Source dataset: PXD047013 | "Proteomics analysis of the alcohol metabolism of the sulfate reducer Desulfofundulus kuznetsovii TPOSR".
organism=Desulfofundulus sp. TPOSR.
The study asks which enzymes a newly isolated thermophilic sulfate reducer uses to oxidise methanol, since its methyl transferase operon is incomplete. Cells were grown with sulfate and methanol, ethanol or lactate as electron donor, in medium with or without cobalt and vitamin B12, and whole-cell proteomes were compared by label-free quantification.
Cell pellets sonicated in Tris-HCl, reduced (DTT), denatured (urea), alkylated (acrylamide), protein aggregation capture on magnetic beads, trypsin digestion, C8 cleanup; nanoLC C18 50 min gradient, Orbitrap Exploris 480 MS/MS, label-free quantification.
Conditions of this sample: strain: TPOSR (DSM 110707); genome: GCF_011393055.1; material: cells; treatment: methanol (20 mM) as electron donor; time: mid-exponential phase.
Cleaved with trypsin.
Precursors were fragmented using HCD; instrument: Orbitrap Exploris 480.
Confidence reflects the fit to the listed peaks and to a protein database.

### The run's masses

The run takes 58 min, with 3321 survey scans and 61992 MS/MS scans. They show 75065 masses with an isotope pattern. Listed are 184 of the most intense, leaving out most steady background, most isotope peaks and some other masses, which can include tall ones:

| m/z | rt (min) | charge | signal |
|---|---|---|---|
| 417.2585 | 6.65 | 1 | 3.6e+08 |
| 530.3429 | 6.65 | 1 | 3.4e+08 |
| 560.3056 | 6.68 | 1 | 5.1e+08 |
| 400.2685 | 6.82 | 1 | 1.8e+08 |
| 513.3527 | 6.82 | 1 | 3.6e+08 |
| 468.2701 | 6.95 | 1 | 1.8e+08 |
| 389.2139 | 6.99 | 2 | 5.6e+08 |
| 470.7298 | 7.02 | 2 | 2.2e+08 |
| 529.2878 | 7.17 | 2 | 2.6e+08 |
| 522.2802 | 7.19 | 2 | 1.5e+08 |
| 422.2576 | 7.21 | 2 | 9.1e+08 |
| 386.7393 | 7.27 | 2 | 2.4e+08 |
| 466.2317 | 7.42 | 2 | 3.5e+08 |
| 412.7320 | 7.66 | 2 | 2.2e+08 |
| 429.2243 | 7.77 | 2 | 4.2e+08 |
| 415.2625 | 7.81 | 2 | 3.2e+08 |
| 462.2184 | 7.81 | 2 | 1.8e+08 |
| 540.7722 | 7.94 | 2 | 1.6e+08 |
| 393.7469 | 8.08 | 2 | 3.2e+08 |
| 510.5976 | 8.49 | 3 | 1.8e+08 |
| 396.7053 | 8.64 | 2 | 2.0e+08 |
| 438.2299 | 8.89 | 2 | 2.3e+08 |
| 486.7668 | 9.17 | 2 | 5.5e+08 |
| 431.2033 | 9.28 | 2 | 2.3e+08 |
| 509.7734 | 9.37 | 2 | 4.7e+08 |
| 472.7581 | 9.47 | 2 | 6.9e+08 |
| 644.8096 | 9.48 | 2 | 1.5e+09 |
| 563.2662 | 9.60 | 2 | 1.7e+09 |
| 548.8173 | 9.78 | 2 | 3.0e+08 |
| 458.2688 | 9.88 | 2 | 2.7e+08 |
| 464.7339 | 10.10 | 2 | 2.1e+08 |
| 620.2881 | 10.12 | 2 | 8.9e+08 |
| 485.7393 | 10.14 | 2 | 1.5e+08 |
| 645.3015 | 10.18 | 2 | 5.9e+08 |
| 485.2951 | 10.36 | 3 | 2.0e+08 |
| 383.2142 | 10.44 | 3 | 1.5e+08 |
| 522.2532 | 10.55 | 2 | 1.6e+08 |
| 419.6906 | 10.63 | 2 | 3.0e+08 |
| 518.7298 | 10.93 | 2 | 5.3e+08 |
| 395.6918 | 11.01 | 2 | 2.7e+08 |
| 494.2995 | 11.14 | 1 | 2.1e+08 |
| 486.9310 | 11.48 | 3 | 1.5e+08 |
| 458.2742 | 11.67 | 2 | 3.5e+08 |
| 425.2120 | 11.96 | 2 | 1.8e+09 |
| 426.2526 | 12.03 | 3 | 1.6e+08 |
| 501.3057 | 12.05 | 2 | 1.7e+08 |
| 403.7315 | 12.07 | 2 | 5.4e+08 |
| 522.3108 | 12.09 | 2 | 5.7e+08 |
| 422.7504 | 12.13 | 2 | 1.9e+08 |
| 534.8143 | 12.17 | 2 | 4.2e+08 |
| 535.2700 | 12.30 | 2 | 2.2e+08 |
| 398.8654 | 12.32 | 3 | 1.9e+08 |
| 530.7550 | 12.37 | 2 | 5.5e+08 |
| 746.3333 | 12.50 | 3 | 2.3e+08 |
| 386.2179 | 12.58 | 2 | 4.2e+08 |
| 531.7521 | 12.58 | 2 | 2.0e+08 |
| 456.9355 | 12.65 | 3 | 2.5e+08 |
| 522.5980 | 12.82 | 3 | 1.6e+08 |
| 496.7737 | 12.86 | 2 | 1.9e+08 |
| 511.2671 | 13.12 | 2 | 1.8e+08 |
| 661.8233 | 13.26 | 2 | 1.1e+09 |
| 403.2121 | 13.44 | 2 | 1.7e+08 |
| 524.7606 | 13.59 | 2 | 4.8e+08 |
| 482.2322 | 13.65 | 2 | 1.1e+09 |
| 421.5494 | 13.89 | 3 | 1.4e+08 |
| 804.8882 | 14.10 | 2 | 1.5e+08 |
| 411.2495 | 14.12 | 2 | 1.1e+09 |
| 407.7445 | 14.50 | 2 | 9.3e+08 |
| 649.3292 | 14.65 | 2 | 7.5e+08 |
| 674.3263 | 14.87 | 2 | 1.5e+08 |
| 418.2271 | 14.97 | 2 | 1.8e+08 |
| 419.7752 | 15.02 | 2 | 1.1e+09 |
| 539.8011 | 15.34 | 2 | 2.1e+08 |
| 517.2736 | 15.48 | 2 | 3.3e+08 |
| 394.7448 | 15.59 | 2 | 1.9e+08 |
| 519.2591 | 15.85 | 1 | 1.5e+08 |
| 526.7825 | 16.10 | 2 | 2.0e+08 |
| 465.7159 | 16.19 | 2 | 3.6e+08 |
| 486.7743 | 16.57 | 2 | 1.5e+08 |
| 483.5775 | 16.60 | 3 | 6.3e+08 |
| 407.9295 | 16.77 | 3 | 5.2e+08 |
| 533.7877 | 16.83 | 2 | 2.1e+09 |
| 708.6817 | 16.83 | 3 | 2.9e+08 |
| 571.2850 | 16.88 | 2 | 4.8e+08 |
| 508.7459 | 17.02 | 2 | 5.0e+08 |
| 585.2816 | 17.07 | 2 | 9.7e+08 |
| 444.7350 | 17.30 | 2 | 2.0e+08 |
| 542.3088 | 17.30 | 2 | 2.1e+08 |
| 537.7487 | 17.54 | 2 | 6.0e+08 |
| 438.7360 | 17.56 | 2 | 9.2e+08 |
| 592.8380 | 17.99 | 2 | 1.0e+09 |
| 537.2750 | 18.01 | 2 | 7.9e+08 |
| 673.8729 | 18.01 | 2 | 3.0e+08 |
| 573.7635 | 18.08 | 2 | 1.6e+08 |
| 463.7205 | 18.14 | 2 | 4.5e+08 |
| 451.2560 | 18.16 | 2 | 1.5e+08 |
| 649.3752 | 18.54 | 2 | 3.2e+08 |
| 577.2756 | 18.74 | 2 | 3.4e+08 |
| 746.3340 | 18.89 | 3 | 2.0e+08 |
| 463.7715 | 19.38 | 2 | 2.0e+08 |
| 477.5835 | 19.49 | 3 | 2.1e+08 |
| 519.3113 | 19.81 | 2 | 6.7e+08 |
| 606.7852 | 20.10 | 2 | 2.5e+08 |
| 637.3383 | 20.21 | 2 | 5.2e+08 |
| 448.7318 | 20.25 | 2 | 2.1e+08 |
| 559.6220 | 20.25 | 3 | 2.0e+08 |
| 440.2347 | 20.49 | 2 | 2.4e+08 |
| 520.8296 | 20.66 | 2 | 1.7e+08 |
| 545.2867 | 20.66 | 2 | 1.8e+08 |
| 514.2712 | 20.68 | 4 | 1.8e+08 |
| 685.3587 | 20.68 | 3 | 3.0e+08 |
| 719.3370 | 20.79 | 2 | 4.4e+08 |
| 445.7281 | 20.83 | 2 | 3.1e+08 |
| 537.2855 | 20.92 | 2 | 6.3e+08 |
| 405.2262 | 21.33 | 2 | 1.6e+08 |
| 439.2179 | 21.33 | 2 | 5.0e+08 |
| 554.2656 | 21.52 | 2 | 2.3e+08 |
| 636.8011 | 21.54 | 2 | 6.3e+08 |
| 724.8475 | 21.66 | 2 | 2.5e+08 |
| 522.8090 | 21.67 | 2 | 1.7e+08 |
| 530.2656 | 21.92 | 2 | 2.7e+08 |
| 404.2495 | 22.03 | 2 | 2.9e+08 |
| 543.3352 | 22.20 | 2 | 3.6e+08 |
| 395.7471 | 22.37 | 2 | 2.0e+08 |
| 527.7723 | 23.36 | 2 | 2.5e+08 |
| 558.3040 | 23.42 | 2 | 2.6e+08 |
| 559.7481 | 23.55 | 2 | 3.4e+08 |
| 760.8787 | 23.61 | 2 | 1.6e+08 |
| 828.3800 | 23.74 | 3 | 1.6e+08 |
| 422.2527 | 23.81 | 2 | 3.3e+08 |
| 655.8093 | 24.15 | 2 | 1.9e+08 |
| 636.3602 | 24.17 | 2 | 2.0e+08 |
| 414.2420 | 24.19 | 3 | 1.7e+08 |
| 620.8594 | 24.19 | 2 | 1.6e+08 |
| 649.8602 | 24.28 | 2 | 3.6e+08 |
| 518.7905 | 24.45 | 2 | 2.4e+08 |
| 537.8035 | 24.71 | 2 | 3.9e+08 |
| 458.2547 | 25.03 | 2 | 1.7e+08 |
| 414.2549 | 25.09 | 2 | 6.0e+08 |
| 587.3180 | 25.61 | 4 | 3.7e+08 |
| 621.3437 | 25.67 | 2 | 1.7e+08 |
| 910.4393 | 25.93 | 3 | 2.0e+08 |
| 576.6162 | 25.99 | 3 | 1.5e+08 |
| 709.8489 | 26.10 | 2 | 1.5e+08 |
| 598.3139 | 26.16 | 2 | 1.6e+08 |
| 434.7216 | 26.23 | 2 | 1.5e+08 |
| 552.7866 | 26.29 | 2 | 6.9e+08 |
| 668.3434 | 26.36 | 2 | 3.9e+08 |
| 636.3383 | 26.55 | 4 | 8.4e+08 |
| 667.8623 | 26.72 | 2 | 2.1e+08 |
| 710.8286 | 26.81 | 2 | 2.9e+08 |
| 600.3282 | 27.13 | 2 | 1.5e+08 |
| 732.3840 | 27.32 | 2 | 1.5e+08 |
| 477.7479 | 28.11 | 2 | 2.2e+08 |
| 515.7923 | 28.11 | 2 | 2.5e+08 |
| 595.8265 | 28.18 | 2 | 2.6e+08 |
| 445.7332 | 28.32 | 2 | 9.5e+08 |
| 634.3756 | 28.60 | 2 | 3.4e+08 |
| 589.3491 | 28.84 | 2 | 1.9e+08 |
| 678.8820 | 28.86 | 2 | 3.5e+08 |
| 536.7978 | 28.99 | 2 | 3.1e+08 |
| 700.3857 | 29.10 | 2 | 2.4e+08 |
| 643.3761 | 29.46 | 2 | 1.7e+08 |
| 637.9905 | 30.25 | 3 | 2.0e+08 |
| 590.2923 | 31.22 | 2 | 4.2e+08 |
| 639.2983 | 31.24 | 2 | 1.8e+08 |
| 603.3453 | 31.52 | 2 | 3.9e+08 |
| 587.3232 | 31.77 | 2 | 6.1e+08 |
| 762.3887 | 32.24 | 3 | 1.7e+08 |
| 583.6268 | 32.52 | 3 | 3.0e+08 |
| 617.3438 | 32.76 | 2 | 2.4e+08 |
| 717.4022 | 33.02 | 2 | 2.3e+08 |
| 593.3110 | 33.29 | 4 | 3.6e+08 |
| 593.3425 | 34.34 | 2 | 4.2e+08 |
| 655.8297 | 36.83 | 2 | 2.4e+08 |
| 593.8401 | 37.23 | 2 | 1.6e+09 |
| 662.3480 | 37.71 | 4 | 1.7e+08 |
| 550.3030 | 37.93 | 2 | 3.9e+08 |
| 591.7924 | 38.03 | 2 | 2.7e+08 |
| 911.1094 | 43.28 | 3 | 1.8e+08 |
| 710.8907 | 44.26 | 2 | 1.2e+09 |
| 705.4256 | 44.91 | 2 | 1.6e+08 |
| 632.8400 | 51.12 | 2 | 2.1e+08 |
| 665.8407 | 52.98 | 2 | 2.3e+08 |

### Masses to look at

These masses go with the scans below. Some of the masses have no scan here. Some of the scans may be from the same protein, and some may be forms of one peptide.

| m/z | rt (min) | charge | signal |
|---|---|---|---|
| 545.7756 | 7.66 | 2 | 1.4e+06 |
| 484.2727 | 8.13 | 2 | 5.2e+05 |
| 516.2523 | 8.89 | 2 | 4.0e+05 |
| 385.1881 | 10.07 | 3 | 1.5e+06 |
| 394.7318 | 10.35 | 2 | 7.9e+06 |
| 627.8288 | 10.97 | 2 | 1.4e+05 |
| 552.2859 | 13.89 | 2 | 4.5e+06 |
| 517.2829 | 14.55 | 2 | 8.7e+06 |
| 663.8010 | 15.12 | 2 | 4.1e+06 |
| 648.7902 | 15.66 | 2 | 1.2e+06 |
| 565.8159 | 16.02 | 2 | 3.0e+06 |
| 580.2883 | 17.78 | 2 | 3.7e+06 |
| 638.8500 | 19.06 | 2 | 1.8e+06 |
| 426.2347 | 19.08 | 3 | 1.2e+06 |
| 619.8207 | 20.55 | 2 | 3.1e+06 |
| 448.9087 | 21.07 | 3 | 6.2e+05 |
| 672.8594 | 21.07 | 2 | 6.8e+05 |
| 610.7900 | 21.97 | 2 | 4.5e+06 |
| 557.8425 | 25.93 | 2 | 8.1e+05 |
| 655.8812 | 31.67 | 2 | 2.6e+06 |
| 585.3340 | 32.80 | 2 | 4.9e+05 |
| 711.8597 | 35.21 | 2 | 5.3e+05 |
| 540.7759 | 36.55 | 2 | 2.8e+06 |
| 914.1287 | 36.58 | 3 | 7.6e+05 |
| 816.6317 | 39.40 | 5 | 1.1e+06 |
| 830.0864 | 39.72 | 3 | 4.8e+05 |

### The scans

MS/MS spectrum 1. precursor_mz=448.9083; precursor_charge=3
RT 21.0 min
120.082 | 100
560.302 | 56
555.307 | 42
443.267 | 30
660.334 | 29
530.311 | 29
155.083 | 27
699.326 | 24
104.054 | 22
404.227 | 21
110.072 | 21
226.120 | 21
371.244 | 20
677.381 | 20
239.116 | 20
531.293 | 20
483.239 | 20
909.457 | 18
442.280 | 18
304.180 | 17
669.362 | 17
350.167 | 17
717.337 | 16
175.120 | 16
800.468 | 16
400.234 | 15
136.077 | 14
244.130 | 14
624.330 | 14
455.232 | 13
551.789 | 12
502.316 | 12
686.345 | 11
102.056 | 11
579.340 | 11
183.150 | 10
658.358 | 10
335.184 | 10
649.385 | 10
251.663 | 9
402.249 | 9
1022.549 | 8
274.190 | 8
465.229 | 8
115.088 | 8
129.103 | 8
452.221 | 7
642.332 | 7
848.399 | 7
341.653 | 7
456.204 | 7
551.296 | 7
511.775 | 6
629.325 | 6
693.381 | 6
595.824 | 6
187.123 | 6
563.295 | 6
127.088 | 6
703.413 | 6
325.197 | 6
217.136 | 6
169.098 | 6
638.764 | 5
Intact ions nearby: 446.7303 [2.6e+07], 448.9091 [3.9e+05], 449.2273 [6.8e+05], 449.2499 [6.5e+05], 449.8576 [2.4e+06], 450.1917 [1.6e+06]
Fragment matches:
* 175.120 = y1 +R
* 274.190 = y2 +V
* 371.244 = y3 +P
* 442.280 = y4 +A
* 579.340 = y5 +H
* 693.381 = y6 +N
* 909.457 = y8 +SE
* 455.232 = y8 2+
* 1022.549 = y9 +L
* 511.775 = y9 2+
* 560.302 = y10 2+ +P
* 595.824 = y11 2+ +A
* 624.330 = y12 2+ +G
* 155.083 = b2 +PG
* 226.120 = b3 +A
* 452.221 = b9 2+
* 551.296 = y10-H2O 2+
* 551.789 = y10-NH3 2+
* 127.088 = a2
* 102.056 = imm(E)
* 110.072 = imm(H)
Likeliest peptide: PGAPLSENHAPVR [99%]
From: Glutamine synthetase (SAMN02745219_02631, A0A1M6JK57, Desulfofundulus thermosubterraneus)

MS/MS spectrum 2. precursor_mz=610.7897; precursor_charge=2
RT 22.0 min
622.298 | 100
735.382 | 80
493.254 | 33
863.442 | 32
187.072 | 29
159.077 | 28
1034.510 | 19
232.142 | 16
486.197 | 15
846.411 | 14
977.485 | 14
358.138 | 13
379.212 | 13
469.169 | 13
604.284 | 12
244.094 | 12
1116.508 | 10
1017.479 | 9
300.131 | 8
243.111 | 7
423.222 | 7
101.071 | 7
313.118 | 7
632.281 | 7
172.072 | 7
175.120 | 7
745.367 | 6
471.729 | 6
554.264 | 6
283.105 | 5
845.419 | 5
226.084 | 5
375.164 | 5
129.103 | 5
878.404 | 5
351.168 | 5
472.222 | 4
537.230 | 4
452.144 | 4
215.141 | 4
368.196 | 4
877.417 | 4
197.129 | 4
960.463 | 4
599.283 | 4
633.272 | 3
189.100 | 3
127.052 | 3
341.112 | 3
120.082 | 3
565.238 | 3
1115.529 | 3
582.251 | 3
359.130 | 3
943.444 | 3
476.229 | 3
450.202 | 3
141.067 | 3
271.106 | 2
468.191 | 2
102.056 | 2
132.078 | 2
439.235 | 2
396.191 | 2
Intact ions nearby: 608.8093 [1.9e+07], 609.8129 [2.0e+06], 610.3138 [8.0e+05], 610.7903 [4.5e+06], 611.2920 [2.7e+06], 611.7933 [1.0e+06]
Fragment matches:
* 175.120 = y1 +R
* 232.142 = y2 +G
* 379.212 = y3 +F
* 493.254 = y4 +N
* 622.298 = y5 +E
* 735.382 = y6 +I
* 368.196 = y6 2+
* 863.442 = y7 +Q
* 977.485 = y8 +N
* 1034.510 = y9 +G
* 187.072 = b2 +DA
* 244.094 = b3 +G
* 358.138 = b4 +N
* 486.197 = b5 +Q
* 599.283 = b6 +I
* 476.229 = y4-NH3
* 604.284 = y5-H2O
* 846.411 = y7-NH3
* 423.222 = y7-H2O 2+
* 960.463 = y8-NH3
* 1017.479 = y9-NH3
* 226.084 = b3-H2O
* 341.112 = b4-NH3
* 468.191 = b5-H2O
* 469.169 = b5-NH3
* 582.251 = b6-NH3
* 159.077 = a2
* 172.072 = int GN
* 243.111 = int NQ
* 300.131 = int GNQ
* 101.071 = imm(Q)
* 102.056 = imm(E)
* 120.082 = imm(F)
Likeliest peptide: DAGNQIENFGR [99%]
From: Arginine--tRNA ligase (argS, A0A1M6KBN1, Desulfofundulus thermosubterraneus)

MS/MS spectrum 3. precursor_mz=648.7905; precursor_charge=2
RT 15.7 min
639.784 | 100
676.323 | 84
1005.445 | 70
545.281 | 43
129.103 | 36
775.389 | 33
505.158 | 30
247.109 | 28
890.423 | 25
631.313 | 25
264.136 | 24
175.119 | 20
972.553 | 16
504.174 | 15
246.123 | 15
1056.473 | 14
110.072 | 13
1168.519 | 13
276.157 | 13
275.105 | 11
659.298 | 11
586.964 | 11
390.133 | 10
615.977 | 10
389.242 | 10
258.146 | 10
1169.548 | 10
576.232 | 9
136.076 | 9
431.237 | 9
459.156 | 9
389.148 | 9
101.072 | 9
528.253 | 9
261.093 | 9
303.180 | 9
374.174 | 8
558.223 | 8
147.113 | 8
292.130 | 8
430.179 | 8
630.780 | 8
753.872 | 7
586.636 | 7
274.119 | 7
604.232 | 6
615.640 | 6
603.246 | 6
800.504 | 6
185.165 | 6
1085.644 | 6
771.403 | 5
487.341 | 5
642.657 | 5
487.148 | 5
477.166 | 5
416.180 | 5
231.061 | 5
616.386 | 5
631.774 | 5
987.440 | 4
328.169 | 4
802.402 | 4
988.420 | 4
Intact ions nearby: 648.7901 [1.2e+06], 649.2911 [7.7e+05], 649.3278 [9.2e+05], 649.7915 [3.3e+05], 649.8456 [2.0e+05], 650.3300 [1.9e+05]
Fragment matches:
* 175.119 = y1 +R
* 303.180 = y2 +Q
* 431.237 = y3 +Q
* 545.281 = y4 +N
* 676.323 = y5 +M
* 775.389 = y6 +V
* 890.423 = y7 +D
* 1005.445 = y8 +D
* 1168.519 = y9 +Y
* 292.130 = b2 +QY
* 528.253 = y4-NH3
* 659.298 = y5-NH3
* 987.440 = y8-H2O
* 988.420 = y8-NH3
* 274.119 = b2-H2O
* 275.105 = b2-NH3
* 389.148 = b3-H2O
* 390.133 = b3-NH3
* 504.174 = b4-H2O
* 505.158 = b4-NH3
* 603.246 = b5-H2O
* 604.232 = b5-NH3
* 101.072 = a1
* 264.136 = a2
* 639.784 = prec-H2O 2+
* 231.061 = int DD
* 136.076 = imm(Y)
Likeliest peptide: QYDDVMNQQR [99%]
From: Protein translocase subunit SecA (secA, A0A1M6BYY3, Desulfofundulus thermosubterraneus)

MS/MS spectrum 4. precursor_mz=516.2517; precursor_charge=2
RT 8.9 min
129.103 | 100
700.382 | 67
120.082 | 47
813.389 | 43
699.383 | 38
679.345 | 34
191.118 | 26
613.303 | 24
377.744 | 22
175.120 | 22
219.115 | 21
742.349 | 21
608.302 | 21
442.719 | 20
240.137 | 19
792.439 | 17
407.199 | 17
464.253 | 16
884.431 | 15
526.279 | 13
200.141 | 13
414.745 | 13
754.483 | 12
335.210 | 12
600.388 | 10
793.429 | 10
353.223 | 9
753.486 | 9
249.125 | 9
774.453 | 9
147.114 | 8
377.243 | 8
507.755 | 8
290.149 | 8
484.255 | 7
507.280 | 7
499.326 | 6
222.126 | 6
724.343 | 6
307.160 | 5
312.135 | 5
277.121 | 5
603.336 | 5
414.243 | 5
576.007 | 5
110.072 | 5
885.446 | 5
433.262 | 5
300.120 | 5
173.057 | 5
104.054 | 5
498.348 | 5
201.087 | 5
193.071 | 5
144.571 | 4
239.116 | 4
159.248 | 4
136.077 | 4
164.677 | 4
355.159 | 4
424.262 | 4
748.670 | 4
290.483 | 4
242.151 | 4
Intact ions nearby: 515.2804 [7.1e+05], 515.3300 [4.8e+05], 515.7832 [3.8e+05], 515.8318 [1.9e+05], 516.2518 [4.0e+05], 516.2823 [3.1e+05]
Fragment matches:
* 175.120 = y1 +R
* 526.279 = y4 +HVD
* 613.303 = y5 +S
* 307.160 = y5 2+
* 813.389 = y7 +AE
* 407.199 = y7 2+
* 884.431 = y8 +A
* 442.719 = y8 2+
* 219.115 = b2 +FA
* 290.149 = b3 +A
* 742.349 = b7
* 724.343 = b7-H2O
* 191.118 = a2
* 110.072 = imm(H)
* 120.082 = imm(F)
Likeliest peptide: FAAESHVDR [99%]
From: dTDP-glucose 4,6-dehydratase (SAMN02745219_01296, A0A1M6EVK8, Desulfofundulus thermosubterraneus)

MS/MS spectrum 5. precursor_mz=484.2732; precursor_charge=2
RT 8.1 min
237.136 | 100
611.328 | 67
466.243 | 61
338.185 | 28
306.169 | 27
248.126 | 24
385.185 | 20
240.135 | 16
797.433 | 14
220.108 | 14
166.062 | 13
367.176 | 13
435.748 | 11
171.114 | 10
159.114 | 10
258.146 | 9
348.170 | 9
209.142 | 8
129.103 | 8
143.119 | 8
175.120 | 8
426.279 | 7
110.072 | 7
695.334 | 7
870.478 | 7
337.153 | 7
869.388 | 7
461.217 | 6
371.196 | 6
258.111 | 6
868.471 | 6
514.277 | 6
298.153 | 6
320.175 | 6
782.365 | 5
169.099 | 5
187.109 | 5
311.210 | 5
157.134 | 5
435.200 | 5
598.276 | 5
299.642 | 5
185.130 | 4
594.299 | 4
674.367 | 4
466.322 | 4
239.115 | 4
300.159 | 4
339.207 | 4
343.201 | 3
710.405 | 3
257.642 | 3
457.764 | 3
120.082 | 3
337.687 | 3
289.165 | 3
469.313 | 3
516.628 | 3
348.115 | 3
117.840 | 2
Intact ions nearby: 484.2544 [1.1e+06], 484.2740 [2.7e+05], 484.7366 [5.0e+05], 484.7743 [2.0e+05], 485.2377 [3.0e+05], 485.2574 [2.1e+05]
Fragment matches:
* 175.120 = y1 +R
* 289.165 = y3 +GG
* 514.277 = y5 +PQ
* 257.642 = y5 2+
* 611.328 = y6 +P
* 306.169 = y6 2+
* 710.405 = y7 +V
* 797.433 = y8 +S
* 868.471 = y9 +A
* 171.114 = b2 +VA
* 258.146 = b3 +S
* 594.299 = y6-NH3
* 240.135 = b3-H2O
* 339.207 = b4-H2O
* 143.119 = a2
Likeliest peptide: VASVPPQGGR [99%]
From: ATP-dependent Clp protease ATP-binding subunit ClpX (clpX, A0A6N7ILM1, Desulfofundulus thermobenzoicus)

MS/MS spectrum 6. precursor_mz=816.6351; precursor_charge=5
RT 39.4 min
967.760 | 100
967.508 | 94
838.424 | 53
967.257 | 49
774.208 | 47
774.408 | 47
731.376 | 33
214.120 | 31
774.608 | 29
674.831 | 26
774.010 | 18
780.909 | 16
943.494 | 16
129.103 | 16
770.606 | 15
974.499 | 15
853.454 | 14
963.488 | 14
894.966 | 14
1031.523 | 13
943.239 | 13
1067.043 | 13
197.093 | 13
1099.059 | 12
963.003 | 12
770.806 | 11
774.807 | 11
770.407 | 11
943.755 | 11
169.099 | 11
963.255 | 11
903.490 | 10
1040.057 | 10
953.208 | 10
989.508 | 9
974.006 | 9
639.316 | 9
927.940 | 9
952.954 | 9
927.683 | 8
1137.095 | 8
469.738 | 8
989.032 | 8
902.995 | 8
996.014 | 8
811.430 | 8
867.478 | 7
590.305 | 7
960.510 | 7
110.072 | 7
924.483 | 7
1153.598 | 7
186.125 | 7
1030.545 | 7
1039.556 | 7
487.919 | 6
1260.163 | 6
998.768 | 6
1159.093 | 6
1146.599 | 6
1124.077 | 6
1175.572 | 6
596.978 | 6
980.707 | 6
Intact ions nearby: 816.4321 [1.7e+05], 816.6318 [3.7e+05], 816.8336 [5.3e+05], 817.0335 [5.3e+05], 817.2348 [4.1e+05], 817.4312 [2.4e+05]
Fragment matches:
* 853.454 = y7
* 924.483 = y8 +A
* 639.316 = y11 2+ +TDH
* 674.831 = y12 2+ +A
* 731.376 = y13 2+ +I
* 487.919 = y13 3+
* 780.909 = y14 2+ +V
* 838.424 = y15 2+ +D
* 894.966 = y16 2+ +I
* 596.978 = y16 3+
* 974.006 = y18 2+ +GT
* 1031.523 = y19 2+ +D
* 1067.043 = y20 2+ +A
* 1159.093 = y22 2+ +AL
* 774.010 = y36 5+
* 214.120 = b2 +VN
* 1260.163 = b24 2+
* 129.103 = y1-H2O
* 197.093 = b2-NH3
* 1137.095 = b22-H2O 2+
* 186.125 = a2
* 110.072 = imm(H)
* 774.208 = y36 5+ iso1
* 774.408 = y36 5+ iso2
* 774.608 = y36 5+ iso3
Likeliest peptide: VNPPLRTEEDVAALKEALADGTIDVIATDHAPHTLEEK [90%]
From: Dihydroorotase (pyrC, A0A1M6BSX6, Desulfofundulus thermosubterraneus)

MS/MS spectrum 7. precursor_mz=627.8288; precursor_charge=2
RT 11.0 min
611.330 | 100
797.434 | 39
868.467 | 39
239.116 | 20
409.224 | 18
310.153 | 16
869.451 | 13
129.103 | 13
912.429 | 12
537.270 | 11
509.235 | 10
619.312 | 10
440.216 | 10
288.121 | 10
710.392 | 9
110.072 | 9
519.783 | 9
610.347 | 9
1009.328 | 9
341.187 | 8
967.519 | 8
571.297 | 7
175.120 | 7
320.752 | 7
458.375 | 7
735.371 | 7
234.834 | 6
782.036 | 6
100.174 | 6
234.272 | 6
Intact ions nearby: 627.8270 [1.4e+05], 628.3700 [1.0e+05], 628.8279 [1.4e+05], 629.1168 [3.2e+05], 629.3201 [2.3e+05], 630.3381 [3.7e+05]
Against scan 5, this peptide measures about 287.11 Da heavier. The peaks in common include that scan's y1, y6, y7, y8 and y9.
Fragment matches:
* 175.120 = y1 +R
* 611.330 = y6
* 710.392 = y7 +V
* 797.434 = y8 +S
* 868.467 = y9 +A
* 288.121 = b3 +EGT
* 440.216 = b5-H2O
* 619.312 = prec-NH3 2+
Likeliest peptide: EGTVASVPPQGGR [99%]
From: ATP-dependent Clp protease ATP-binding subunit ClpX (clpX, A0A6N7ILM1, Desulfofundulus thermobenzoicus)

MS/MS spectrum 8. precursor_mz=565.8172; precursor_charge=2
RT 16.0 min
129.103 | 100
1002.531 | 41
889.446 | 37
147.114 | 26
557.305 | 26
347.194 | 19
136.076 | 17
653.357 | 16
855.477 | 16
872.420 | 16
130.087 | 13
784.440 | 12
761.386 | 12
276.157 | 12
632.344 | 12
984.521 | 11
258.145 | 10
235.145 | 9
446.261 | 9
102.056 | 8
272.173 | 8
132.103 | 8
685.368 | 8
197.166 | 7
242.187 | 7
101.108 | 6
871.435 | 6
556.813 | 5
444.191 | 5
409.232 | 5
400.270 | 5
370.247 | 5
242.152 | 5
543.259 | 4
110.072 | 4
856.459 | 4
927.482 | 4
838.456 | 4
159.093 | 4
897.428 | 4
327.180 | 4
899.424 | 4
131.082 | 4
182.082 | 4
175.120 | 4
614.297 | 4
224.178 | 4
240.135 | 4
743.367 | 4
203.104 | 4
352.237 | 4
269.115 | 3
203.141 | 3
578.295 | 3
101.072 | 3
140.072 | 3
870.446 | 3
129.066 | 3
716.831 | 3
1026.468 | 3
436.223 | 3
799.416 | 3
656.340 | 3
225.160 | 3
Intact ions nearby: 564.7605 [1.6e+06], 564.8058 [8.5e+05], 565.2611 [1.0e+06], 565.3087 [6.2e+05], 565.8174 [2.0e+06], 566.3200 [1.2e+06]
Fragment matches:
* 147.114 = y1 +K
* 276.157 = y2 +E
* 347.194 = y3 +A
* 446.261 = y4 +V
* 632.344 = y5 +W
* 761.386 = y6 +E
* 889.446 = y7 +Q
* 1002.531 = y8 +L
* 242.187 = b2 +KL
* 370.247 = b3 +Q
* 685.368 = b5 +EW
* 784.440 = b6 +V
* 855.477 = b7 +A
* 984.521 = b8 +E
* 129.103 = y1-H2O
* 130.087 = y1-NH3
* 258.145 = y2-H2O
* 871.435 = y7-H2O
* 872.420 = y7-NH3
* 436.223 = y7-H2O 2+
* 224.178 = b2-H2O
* 225.160 = b2-NH3
* 352.237 = b3-H2O
* 838.456 = b7-NH3
* 101.108 = a1
* 556.813 = prec-H2O 2+
* 557.305 = prec-NH3 2+
* 242.152 = int LQ
* 444.191 = int QEW
* 543.259 = int QEWV
* 101.072 = imm(Q)
* 102.056 = imm(E)
* 159.093 = imm(W)
Likeliest peptide: KLQEWVAEK [99%]
From: Stage 0 sporulation protein A homolog (SAMN02745219_01426, A0A1M6FB06, Desulfofundulus thermosubterraneus)

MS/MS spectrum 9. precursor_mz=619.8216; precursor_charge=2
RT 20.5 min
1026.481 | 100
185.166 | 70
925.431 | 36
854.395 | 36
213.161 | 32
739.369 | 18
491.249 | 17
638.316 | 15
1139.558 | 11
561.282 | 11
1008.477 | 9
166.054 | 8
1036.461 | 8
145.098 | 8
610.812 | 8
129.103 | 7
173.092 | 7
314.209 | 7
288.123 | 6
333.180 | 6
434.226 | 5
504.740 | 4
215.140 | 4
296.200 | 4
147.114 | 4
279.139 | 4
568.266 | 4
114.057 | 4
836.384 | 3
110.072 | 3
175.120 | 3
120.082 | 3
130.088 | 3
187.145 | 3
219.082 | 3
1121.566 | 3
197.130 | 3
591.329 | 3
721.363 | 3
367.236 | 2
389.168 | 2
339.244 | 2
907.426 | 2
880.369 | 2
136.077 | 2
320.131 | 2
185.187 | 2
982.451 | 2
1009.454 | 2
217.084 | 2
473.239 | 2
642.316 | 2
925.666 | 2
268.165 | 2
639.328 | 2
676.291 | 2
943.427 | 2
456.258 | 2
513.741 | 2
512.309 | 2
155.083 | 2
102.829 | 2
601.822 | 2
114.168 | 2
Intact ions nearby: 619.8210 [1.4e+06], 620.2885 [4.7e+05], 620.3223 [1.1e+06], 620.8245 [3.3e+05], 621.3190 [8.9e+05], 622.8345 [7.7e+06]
Fragment matches:
* 147.114 = y1 +K
* 333.180 = y3 +GE
* 434.226 = y4 +T
* 491.249 = y5 +G
* 638.316 = y6 +F
* 739.369 = y7 +T
* 854.395 = y8 +D
* 925.431 = y9 +A
* 1026.481 = y10 +T
* 513.741 = y10 2+
* 1139.558 = y11 +L
* 213.161 = b2 +VL
* 314.209 = b3 +T
* 129.103 = y1-H2O
* 130.088 = y1-NH3
* 473.239 = y5-H2O
* 721.363 = y7-H2O
* 836.384 = y8-H2O
* 907.426 = y9-H2O
* 1008.477 = y10-H2O
* 1009.454 = y10-NH3
* 504.740 = y10-H2O 2+
* 1121.566 = y11-H2O
* 561.282 = y11-H2O 2+
* 296.200 = b3-H2O
* 367.236 = b4-H2O
* 185.166 = a2
* 610.812 = prec-H2O 2+
* 145.098 = int TA-CO
* 155.083 = int TA-H2O
* 173.092 = int TA
* 187.145 = int LT-CO
* 197.130 = int LT-H2O
* 215.140 = int LT
* 217.084 = int DT
* 288.123 = int TAD
* 389.168 = int TADT
* 120.082 = imm(F)
Likeliest peptide: VLTADTFGTGEK [99%]
From: ATPase, P-type (Transporting), HAD superfamily, subfamily IC (SAMN02745219_00893, A0A1M6DFN2, Desulfofundulus thermosubterraneus)

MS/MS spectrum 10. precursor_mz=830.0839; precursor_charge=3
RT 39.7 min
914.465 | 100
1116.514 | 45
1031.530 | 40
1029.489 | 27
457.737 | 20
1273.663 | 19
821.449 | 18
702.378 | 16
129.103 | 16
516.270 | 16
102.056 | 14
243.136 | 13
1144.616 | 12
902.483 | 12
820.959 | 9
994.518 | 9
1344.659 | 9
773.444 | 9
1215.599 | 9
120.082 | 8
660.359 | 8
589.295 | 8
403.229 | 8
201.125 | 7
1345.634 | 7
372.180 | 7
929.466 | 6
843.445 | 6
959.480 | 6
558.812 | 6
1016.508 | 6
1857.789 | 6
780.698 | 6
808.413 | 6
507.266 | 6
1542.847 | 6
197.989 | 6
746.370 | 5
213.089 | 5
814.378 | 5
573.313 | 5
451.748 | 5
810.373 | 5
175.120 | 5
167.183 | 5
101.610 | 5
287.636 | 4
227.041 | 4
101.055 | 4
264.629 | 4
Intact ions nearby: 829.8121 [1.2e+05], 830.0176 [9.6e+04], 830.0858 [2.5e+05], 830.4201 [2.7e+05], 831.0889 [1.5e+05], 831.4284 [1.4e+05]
Fragment matches:
* 175.120 = y1 +R
* 403.229 = y3 +EV
* 589.295 = y5 +AD
* 702.378 = y6 +L
* 914.465 = y8 +PD
* 457.737 = y8 2+
* 1029.489 = y9 +D
* 1116.514 = y10 +S
* 1215.599 = y11 +V
* 1344.659 = y12 +E
* 660.359 = b6
* 773.444 = b7 +L
* 902.483 = b8 +E
* 451.748 = b8 2+
* 1031.530 = b9 +E
* 516.270 = b9 2+
* 1144.616 = b10 +L
* 1273.663 = b11 +E
* 507.266 = b9-H2O 2+
* 213.089 = int DP
* 243.136 = int LE
* 372.180 = int LEE
* 102.056 = imm(E)
Likeliest peptide: STEKTILEELEVSDPDLADEVR [99%]
From: Flagellar motor switch protein FliG (fliG, A0A6N7INC1, Desulfofundulus thermobenzoicus)

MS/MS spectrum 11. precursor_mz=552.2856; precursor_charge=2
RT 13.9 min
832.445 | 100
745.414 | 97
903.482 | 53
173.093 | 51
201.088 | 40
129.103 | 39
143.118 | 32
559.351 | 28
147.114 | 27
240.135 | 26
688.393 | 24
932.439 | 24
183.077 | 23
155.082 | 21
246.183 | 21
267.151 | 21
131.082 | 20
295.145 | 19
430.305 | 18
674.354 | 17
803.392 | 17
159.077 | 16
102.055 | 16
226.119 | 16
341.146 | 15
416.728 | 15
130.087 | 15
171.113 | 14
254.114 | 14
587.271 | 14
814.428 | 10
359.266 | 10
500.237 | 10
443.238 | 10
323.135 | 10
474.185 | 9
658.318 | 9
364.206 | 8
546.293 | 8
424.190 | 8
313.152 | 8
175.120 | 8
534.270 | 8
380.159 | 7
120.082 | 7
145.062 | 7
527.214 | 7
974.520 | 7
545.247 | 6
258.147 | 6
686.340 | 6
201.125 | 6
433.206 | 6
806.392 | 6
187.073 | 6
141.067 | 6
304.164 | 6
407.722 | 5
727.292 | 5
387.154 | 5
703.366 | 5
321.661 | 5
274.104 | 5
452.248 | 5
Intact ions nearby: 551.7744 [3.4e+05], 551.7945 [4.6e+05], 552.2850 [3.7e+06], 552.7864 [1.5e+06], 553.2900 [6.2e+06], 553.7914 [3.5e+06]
Fragment matches:
* 147.114 = y1 +K
* 246.183 = y2 +V
* 359.266 = y3 +L
* 430.305 = y4 +A
* 559.351 = y5 +E
* 688.393 = y6 +E
* 745.414 = y7 +G
* 832.445 = y8 +S
* 416.728 = y8 2+
* 903.482 = y9 +A
* 452.248 = y9 2+
* 974.520 = y10 +A
* 201.088 = b2 +EA
* 129.103 = y1-H2O
* 130.087 = y1-NH3
* 364.206 = y7-H2O 2+
* 814.428 = y8-H2O
* 407.722 = y8-H2O 2+
* 443.238 = y9-H2O 2+
* 183.077 = b2-H2O
* 254.114 = b3-H2O
* 341.146 = b4-H2O
* 527.214 = b6-H2O
* 727.292 = b8-H2O
* 102.055 = a1
* 173.093 = a2
* 131.082 = int AS-CO
* 141.067 = int AS-H2O
* 145.062 = int SG
* 159.077 = int AS
* 187.073 = int GE
* 274.104 = int SGE
* 387.154 = int GEEA
Likeliest peptide: EAASGEEALVK [99%]
From: Stage 0 sporulation protein A homolog (SAMN02745219_01426, A0A1M6FB06, Desulfofundulus thermosubterraneus)

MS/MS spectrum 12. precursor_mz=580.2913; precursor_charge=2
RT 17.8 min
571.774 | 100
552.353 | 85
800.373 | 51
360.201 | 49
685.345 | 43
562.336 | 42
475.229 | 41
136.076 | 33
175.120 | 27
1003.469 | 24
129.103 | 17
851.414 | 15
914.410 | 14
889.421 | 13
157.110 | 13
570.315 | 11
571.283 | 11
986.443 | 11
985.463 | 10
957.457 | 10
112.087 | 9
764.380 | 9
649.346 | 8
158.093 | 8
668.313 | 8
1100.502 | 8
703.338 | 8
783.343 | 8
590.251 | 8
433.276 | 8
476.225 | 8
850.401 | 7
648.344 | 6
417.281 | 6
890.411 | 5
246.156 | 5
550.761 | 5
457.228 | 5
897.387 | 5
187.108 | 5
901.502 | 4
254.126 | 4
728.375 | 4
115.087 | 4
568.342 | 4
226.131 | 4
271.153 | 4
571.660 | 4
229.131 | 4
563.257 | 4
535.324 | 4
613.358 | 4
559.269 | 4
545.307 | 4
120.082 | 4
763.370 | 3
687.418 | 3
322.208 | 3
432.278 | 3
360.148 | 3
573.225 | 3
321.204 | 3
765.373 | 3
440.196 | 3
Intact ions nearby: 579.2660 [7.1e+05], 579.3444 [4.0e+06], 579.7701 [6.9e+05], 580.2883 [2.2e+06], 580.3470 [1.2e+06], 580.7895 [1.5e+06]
Fragment matches:
* 175.120 = y1 +R
* 246.156 = y2 +A
* 360.201 = y3 +N
* 475.229 = y4 +D
* 590.251 = y5 +D
* 703.338 = y6 +L
* 889.421 = y7 +W
* 1003.469 = y8 +N
* 271.153 = b2 +RN
* 457.228 = b3 +W
* 570.315 = b4 +L
* 685.345 = b5 +D
* 800.373 = b6 +D
* 914.410 = b7 +N
* 985.463 = b8 +A
* 157.110 = y1-H2O
* 158.093 = y1-NH3
* 229.131 = y2-NH3
* 573.225 = y5-NH3
* 986.443 = y8-NH3
* 254.126 = b2-NH3
* 440.196 = b3-NH3
* 668.313 = b5-NH3
* 783.343 = b6-NH3
* 897.387 = b7-NH3
* 957.457 = a8
* 571.283 = prec-H2O 2+
* 571.774 = prec-NH3 2+
* 112.087 = imm(R-NH3)
Likeliest peptide: RNWLDDNAR [90%]
From: Protein translocase subunit SecA (secA, A0A1M6BYY3, Desulfofundulus thermosubterraneus)

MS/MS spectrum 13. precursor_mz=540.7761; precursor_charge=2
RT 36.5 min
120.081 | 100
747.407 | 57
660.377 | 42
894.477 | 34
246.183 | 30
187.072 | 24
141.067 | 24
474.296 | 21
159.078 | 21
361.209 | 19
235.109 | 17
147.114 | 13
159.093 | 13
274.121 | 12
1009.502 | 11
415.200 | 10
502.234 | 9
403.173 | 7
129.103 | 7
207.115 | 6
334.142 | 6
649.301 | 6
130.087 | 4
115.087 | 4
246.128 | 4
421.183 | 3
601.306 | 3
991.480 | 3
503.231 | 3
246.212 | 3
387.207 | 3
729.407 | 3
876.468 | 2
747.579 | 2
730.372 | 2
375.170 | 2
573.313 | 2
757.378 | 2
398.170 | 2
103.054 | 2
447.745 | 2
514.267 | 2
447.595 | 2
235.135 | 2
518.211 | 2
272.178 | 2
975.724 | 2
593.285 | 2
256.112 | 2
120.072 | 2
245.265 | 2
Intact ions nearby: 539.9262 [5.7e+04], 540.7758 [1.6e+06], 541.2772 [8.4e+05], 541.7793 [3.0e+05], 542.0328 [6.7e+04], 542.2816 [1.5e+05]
Fragment matches:
* 147.114 = y1 +K
* 246.183 = y2 +V
* 361.209 = y3 +D
* 474.296 = y4 +L
* 660.377 = y5 +W
* 747.407 = y6 +S
* 894.477 = y7 +F
* 447.745 = y7 2+
* 1009.502 = y8 +D
* 187.072 = b2 +AD
* 334.142 = b3 +F
* 129.103 = y1-H2O
* 130.087 = y1-NH3
* 876.468 = y7-H2O
* 159.078 = a2
* 207.115 = int FS-CO
* 235.109 = int FS
* 256.112 = int SW-H2O
* 274.121 = int SW
* 387.207 = int SWL
* 415.200 = int WLD
* 502.234 = int SWLD
* 514.267 = int WLDV
* 120.081 = imm(F)
* 159.093 = imm(W)
Likeliest peptide: ADFSWLDVK [99%]
From: Bacterial spore germination immunoglobulin-like domain-containing protein (GFC01_12080, A0A6N7IS71, Desulfofundulus thermobenzoicus)

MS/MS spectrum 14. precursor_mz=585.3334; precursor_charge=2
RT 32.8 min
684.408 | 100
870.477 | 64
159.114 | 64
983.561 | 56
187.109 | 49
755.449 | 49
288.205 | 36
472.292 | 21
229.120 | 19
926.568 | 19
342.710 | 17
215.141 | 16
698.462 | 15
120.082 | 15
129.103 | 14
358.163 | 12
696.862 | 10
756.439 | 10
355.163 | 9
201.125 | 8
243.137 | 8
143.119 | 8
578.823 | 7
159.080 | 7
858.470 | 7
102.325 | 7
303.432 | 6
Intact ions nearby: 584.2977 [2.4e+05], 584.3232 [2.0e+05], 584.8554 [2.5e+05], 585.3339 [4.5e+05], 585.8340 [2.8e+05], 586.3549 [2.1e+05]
Fragment matches:
* 288.205 = y2 +LR
* 684.408 = y6
* 342.710 = y6 2+
* 755.449 = y7 +A
* 870.477 = y8 +D
* 983.561 = y9 +L
* 187.109 = b2 +SV
* 159.114 = a2
* 201.125 = int LD-CO
* 229.120 = int LD
Likeliest peptide: SVLDAPLADLR [99%]
From: Nicotinate-nucleotide pyrophosphorylase (GFC01_10170, A0A6N7IRS5, Desulfofundulus thermobenzoicus)

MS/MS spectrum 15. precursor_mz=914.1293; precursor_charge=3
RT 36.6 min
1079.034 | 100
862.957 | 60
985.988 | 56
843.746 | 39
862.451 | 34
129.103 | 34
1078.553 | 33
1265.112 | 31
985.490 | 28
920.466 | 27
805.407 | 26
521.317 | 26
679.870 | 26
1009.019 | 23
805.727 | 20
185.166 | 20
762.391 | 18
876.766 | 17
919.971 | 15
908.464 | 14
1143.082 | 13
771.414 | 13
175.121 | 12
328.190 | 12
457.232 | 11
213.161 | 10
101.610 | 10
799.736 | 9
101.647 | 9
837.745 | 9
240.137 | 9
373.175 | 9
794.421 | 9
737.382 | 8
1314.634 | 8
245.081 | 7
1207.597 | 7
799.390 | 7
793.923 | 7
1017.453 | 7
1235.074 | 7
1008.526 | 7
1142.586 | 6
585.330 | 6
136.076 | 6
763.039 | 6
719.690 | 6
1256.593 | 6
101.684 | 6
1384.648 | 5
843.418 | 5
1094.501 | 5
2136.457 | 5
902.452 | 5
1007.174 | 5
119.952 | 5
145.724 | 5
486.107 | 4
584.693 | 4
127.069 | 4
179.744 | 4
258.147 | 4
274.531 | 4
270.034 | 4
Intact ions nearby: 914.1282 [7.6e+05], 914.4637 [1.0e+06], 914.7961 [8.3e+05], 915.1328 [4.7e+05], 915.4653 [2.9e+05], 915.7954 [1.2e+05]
Fragment matches:
* 175.121 = y1 +R
* 521.317 = y9 2+
* 679.870 = y12 2+ +AMD
* 737.382 = y13 2+ +D
* 793.923 = y14 2+ +L
* 862.451 = y15 2+ +H
* 919.971 = y16 2+ +D
* 985.490 = y17 2+ +M
* 1142.586 = y19 2+ +KW
* 843.418 = y21 3+ +DE
* 213.161 = b2 +IV
* 328.190 = b3 +D
* 457.232 = b4 +E
* 585.330 = b5 +K
* 771.414 = b6 +W
* 902.452 = b7 +M
* 185.166 = a2
* 908.464 = prec-NH3 3+
* 373.175 = int DEK
* 794.421 = y14 2+ iso1
* 862.957 = y15 2+ iso1
* 920.466 = y16 2+ iso1
* 985.988 = y17 2+ iso1
* 1143.082 = y19 2+ iso1
Likeliest peptide: IVDEKWMDHLDAMDQLREGIGLR [99%]
From: Protein translocase subunit SecA (secA, A0A1M6BYY3, Desulfofundulus thermosubterraneus)

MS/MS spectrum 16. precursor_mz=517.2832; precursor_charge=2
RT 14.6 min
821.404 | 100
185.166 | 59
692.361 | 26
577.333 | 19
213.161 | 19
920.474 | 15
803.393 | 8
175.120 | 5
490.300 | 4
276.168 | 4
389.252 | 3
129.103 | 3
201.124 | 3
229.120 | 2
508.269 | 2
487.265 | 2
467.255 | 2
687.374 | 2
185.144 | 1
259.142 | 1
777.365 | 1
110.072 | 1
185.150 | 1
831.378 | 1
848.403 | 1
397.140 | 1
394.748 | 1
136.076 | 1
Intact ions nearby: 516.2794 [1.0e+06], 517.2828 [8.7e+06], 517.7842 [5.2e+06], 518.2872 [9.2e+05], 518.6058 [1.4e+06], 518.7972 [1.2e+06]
Fragment matches:
* 175.120 = y1 +R
* 276.168 = y2 +T
* 389.252 = y3 +L
* 490.300 = y4 +T
* 577.333 = y5 +S
* 692.361 = y6 +D
* 821.404 = y7 +E
* 920.474 = y8 +V
* 213.161 = b2 +LV
* 259.142 = y2-NH3
* 803.393 = y7-H2O
* 185.166 = a2
* 201.124 = int VE-CO
* 229.120 = int VE
Likeliest peptide: LVEDSTLTR [99%]
From: Stage 0 sporulation protein A homolog (SAMN02745219_01426, A0A1M6FB06, Desulfofundulus thermosubterraneus)

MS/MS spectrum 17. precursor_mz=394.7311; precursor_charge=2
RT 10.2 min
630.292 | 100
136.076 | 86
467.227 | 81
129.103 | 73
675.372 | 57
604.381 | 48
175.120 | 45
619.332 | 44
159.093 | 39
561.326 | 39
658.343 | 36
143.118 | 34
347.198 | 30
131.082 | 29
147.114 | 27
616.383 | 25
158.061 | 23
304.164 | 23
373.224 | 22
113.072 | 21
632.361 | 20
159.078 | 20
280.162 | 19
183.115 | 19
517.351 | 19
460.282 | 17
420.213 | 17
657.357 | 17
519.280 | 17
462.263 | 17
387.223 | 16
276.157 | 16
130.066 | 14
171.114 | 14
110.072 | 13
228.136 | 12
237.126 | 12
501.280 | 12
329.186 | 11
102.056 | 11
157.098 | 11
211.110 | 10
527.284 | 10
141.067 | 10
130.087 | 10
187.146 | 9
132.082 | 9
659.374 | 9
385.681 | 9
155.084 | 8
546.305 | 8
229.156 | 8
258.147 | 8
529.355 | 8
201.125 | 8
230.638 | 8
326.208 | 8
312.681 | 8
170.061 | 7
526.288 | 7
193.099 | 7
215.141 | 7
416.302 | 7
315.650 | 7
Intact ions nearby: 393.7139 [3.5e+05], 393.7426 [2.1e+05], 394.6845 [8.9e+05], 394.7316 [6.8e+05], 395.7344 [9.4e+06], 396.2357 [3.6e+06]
Fragment matches:
* 147.114 = y1 +K
* 276.157 = y2 +E
* 347.198 = y3 +A
* 460.282 = y4 +L
* 230.638 = y4 2+
* 561.326 = y5 +T
* 675.372 = y6 +N
* 228.136 = b2 +LN
* 329.186 = b3 +T
* 129.103 = y1-H2O
* 130.087 = y1-NH3
* 258.147 = y2-H2O
* 657.357 = y6-H2O
* 658.343 = y6-NH3
* 211.110 = b2-NH3
* 102.056 = imm(E)
Likeliest peptide: LNTLAEK [95%]
From: ATPase, P-type (Transporting), HAD superfamily, subfamily IC (SAMN02745219_00893, A0A1M6DFN2, Desulfofundulus thermosubterraneus)

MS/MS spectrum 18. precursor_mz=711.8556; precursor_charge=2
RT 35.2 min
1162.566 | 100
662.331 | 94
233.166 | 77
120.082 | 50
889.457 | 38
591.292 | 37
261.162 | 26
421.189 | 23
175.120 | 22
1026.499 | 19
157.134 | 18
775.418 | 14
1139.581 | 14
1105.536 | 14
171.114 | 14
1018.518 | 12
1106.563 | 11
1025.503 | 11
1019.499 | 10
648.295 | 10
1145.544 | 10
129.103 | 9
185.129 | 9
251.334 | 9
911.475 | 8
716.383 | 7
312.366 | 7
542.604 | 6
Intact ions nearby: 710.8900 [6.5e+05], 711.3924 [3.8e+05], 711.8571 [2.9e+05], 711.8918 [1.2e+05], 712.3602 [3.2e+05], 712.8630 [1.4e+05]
Fragment matches:
* 175.120 = y1 +R
* 421.189 = y3 +MD
* 591.292 = y5 +GI
* 662.331 = y6 +A
* 775.418 = y7 +I
* 1018.518 = y9 +EN
* 1105.536 = y10 +S
* 1162.566 = y11 +G
* 261.162 = b2 +LF
* 648.295 = b6
* 889.457 = b9 +IAG
* 1145.544 = y11-NH3
* 233.166 = a2
* 157.134 = int IA-CO
* 171.114 = int GI
* 185.129 = int IA
* 120.082 = imm(F)
Likeliest peptide: LFGSENIAGIMDR [60%]; or LFGSENIAGLMDR [30%]
From: Protein translocase subunit SecA (secA, A0A1M6BYY3, Desulfofundulus thermosubterraneus)

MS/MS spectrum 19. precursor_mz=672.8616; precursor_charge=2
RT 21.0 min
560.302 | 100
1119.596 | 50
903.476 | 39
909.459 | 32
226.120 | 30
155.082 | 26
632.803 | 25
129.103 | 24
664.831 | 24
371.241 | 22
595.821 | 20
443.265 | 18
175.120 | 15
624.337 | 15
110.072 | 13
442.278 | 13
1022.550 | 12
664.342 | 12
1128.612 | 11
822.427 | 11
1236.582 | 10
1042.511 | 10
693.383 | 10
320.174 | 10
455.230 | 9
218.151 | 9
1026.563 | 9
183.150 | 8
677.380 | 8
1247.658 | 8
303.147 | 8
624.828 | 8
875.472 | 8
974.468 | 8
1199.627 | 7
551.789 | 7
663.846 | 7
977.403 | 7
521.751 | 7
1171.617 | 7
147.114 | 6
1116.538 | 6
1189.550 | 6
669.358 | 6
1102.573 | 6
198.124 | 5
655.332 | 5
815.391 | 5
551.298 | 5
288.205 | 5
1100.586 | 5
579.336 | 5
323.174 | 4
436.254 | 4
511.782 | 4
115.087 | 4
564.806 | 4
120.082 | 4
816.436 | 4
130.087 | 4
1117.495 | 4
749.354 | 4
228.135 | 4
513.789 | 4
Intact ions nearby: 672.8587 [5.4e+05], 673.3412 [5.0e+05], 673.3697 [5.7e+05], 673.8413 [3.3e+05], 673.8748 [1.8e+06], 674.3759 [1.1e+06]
Same neutral mass as scan 1, in a different charge state and at about the same time. Recurring here: scan 1's y5, y6, y8, y8 2+, y9, y10 2+, y11 2+ and y12 2+.
Fragment matches:
* 175.120 = y1 +R
* 371.241 = y3 +PV
* 442.278 = y4 +A
* 579.336 = y5 +H
* 693.383 = y6 +N
* 822.427 = y7 +E
* 909.459 = y8 +S
* 455.230 = y8 2+
* 1022.550 = y9 +L
* 1119.596 = y10 +P
* 560.302 = y10 2+
* 595.821 = y11 2+ +A
* 1247.658 = y12 +G
* 624.337 = y12 2+
* 155.082 = b2 +PG
* 226.120 = b3 +A
* 323.174 = b4 +P
* 436.254 = b5 +L
* 974.468 = b10
* 1102.573 = y10-NH3
* 551.298 = y10-H2O 2+
* 551.789 = y10-NH3 2+
* 749.354 = b8-NH3
* 198.124 = a3
* 663.846 = prec-H2O 2+
* 664.342 = prec-NH3 2+
* 110.072 = imm(H)
Likeliest peptide: PGAPLSENHAPVR [99%]
From: Glutamine synthetase (SAMN02745219_02631, A0A1M6JK57, Desulfofundulus thermosubterraneus)

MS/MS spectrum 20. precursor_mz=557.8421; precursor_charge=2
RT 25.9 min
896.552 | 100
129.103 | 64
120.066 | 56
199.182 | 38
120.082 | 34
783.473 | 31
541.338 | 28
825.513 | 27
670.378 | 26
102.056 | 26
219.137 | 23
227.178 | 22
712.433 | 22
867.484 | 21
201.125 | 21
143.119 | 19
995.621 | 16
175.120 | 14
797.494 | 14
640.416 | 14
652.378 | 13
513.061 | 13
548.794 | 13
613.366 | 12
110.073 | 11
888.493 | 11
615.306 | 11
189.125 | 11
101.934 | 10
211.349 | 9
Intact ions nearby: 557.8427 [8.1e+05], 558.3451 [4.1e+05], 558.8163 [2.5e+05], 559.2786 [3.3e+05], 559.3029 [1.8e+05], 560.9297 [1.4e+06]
Fragment matches:
* 120.066 = y1 +T
* 219.137 = y2 +V
* 888.493 = y8
* 227.178 = b2 +LI
* 613.366 = b5 +EKE
* 712.433 = b6 +V
* 825.513 = b7 +L
* 896.552 = b8 +A
* 995.621 = b9 +V
* 102.056 = y1-H2O
* 201.125 = y2-H2O
* 199.182 = a2
Likeliest peptide: LIEKEVLAVT [99%]
From: DNA replication protein DnaD (SAMN02745219_00959, A0A1M6DLF2, Desulfofundulus thermosubterraneus)

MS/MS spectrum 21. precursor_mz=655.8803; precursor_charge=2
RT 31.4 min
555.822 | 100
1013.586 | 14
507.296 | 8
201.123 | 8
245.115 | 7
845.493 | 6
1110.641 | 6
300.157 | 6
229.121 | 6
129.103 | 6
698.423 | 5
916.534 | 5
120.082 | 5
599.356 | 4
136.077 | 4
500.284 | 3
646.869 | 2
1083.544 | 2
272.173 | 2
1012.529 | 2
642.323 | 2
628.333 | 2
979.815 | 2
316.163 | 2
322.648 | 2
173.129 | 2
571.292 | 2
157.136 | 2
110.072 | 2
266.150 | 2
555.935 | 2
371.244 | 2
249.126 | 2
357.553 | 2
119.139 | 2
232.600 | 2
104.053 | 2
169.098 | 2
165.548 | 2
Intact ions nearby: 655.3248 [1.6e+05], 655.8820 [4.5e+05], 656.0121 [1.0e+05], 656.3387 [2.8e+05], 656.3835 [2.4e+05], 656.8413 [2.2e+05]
Fragment matches:
* 272.173 = y2 +PR
* 371.244 = y3 +V
* 500.284 = y4 +E
* 599.356 = y5 +V
* 698.423 = y6 +V
* 845.493 = y7 +F
* 916.534 = y8 +A
* 1013.586 = y9 +P
* 507.296 = y9 2+
* 1110.641 = y10 +P
* 555.822 = y10 2+
* 201.123 = b2 +VT
* 173.129 = a2
* 646.869 = prec-H2O 2+
* 169.098 = int PA
* 229.121 = int VE
* 266.150 = int PPA
* 120.082 = imm(F)
Likeliest peptide: VTPPAFVVEVPR [99%]
From: Arginine--tRNA ligase (argS, A0A1M6KBN1, Desulfofundulus thermosubterraneus)

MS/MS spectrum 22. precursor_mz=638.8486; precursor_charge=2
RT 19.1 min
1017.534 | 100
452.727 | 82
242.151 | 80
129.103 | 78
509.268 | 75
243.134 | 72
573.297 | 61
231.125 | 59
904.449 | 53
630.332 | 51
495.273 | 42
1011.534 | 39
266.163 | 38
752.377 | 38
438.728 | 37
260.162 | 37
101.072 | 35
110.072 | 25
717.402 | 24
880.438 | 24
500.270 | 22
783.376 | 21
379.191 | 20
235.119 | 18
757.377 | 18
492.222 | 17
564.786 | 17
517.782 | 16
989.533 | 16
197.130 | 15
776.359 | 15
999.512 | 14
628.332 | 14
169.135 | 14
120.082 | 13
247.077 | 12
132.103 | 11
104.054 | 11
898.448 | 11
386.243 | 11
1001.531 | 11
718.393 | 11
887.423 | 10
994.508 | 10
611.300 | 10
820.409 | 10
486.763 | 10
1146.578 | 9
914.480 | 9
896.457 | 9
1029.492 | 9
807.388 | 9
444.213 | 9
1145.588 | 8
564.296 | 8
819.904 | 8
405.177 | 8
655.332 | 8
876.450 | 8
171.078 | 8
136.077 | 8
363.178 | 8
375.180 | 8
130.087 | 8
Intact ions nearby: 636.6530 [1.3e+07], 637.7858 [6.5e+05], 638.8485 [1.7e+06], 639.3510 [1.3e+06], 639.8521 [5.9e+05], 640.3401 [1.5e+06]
Fragment matches:
* 132.103 = y1 +L
* 260.162 = y2 +Q
* 914.480 = y7
* 1011.534 = y8 +P
* 266.163 = b2 +KH
* 500.270 = b4 +PH
* 628.332 = b5 +Q
* 757.377 = b6 +E
* 379.191 = b6 2+
* 904.449 = b7 +F
* 452.727 = b7 2+
* 1017.534 = b8 +I
* 509.268 = b8 2+
* 1145.588 = b9 +Q
* 573.297 = b9 2+
* 242.151 = y2-H2O
* 243.134 = y2-NH3
* 896.457 = y7-H2O
* 994.508 = y8-NH3
* 611.300 = b5-NH3
* 887.423 = b7-NH3
* 444.213 = b7-NH3 2+
* 999.512 = b8-H2O
* 564.296 = b9-H2O 2+
* 564.786 = b9-NH3 2+
* 876.450 = a7
* 989.533 = a8
* 630.332 = prec-NH3 2+
* 235.119 = int HP
* 363.178 = int PHQ
* 405.177 = int QEF
* 492.222 = int PHQE
* 752.377 = int PHQEFI
* 101.072 = imm(Q)
* 110.072 = imm(H)
* 120.082 = imm(F)
Likeliest peptide: KHPHQEFIQL [99%]
From: ATP-dependent Clp protease ATP-binding subunit ClpX (clpX, A0A6N7ILM1, Desulfofundulus thermobenzoicus)

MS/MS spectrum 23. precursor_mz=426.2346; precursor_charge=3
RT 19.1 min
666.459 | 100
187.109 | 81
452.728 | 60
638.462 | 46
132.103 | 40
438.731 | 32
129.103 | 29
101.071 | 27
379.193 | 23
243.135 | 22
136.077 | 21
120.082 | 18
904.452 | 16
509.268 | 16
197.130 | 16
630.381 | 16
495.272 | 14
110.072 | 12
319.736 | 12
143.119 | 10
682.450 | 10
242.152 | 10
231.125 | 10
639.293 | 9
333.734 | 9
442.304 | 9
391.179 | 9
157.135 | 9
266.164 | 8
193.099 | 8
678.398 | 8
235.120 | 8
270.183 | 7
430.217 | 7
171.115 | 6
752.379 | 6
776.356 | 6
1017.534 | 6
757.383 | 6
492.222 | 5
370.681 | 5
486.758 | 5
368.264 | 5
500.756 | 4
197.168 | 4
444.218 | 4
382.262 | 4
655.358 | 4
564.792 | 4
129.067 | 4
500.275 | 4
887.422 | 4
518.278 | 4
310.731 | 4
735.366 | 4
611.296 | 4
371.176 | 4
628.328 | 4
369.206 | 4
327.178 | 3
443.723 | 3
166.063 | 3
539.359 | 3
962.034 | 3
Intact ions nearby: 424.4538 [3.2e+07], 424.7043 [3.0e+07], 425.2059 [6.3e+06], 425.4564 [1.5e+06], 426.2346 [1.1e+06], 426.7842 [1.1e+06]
Same neutral mass as scan 22, in a different charge state and at about the same time. The peaks in common include scan 22's b5, b6, b6 2+, b7, b7 2+, b8, b8 2+ and y1.
Fragment matches:
* 132.103 = y1 +L
* 266.164 = b2 +KH
* 500.275 = b4 +PH
* 628.328 = b5 +Q
* 757.383 = b6 +E
* 379.193 = b6 2+
* 904.452 = b7 +F
* 452.728 = b7 2+
* 1017.534 = b8 +I
* 509.268 = b8 2+
* 242.152 = y2-H2O
* 243.135 = y2-NH3
* 370.681 = b6-NH3 2+
* 887.422 = b7-NH3
* 443.723 = b7-H2O 2+
* 444.218 = b7-NH3 2+
* 500.756 = b8-NH3 2+
* 564.792 = b9-NH3 2+
* 492.222 = int PHQE
* 639.293 = int PHQEF
* 752.379 = int PHQEFI
* 101.071 = imm(Q)
* 110.072 = imm(H)
* 120.082 = imm(F)
Likeliest peptide: KHPHQEFIQL [99%]
From: ATP-dependent Clp protease ATP-binding subunit ClpX (clpX, A0A6N7ILM1, Desulfofundulus thermobenzoicus)

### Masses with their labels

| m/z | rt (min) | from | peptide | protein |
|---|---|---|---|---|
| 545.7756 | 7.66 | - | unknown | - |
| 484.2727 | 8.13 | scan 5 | VASVPPQGGR | clpX |
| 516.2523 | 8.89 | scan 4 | FAAESHVDR | dTDP-glucose 4,6-dehydratase (A0A1M6EVK8) |
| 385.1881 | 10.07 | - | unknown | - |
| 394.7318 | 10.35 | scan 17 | LNTLAEK | ATPase, P-type (Transporting), HAD superfamily, subfamily IC (A0A1M6DFN2) |
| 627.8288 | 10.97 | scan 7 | EGTVASVPPQGGR | clpX |
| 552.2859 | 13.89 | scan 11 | EAASGEEALVK | Stage 0 sporulation protein A homolog (A0A1M6FB06) |
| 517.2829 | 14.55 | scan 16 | LVEDSTLTR | Stage 0 sporulation protein A homolog (A0A1M6FB06) |
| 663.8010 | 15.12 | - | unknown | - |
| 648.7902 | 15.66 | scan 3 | QYDDVMNQQR | secA |
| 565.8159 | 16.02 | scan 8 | KLQEWVAEK | Stage 0 sporulation protein A homolog (A0A1M6FB06) |
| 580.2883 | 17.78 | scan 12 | RNWLDDNAR | secA |
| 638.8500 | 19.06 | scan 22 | KHPHQEFIQL | clpX |
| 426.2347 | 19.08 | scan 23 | KHPHQEFIQL | clpX |
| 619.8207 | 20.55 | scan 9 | VLTADTFGTGEK | ATPase, P-type (Transporting), HAD superfamily, subfamily IC (A0A1M6DFN2) |
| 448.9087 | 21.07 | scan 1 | PGAPLSENHAPVR | Glutamine synthetase (A0A1M6JK57) |
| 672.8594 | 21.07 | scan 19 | PGAPLSENHAPVR | Glutamine synthetase (A0A1M6JK57) |
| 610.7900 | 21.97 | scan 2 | DAGNQIENFGR | argS |
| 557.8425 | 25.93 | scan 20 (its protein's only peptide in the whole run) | LIEKEVLAVT | DNA replication protein DnaD (A0A1M6DLF2) (rests on one peptide) |
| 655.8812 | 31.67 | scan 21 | VTPPAFVVEVPR | argS |
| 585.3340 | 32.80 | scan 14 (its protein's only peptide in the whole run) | SVLDAPLADLR | Nicotinate-nucleotide pyrophosphorylase (A0A6N7IRS5) (rests on one peptide) |
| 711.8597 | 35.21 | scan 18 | LFGSENIAGIMDR (I or L uncertain) | secA |
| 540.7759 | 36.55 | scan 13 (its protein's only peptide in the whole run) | ADFSWLDVK | Bacterial spore germination immunoglobulin-like domain-containing protein (A0A6N7IS71) (rests on one peptide) |
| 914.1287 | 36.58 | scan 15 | IVDEKWMDHLDAMDQLREGIGLR | secA |
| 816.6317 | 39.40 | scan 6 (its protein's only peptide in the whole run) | VNPPLRTEEDVAALKEALADGTIDVIATDHAPHTLEEK | pyrC (rests on one peptide) |
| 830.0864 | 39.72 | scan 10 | STEKTILEELEVSDPDLADEVR | fliG |

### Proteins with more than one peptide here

- Scans 2 and 21: 2 peptides of Arginine--tRNA ligase (argS, A0A1M6KBN1, Desulfofundulus thermosubterraneus). These scans cover residues 32-43 and 175-185 of its 558 residues.
- Scans 3, 12, 15 and 18: 4 peptides of Protein translocase subunit SecA (secA, A0A1M6BYY3, Desulfofundulus thermosubterraneus). These scans cover residues 6-14, 592-604, 642-651 and 763-785 of its 879 residues.
- Scans 5, 7, 22 and 23: 3 peptides of ATP-dependent Clp protease ATP-binding subunit ClpX (clpX, A0A6N7ILM1, Desulfofundulus thermobenzoicus). These scans cover residues 210-232 of its 416 residues.
- Scans 8, 11 and 16: 3 peptides of Stage 0 sporulation protein A homolog (SAMN02745219_01426, A0A1M6FB06, Desulfofundulus thermosubterraneus). These scans cover residues 13-21, 37-47 and 214-222 of its 252 residues.
- Scans 9 and 17: 2 peptides of ATPase, P-type (Transporting), HAD superfamily, subfamily IC (SAMN02745219_00893, A0A1M6DFN2, Desulfofundulus thermosubterraneus). These scans cover residues 39-45 and 50-61 of its 156 residues.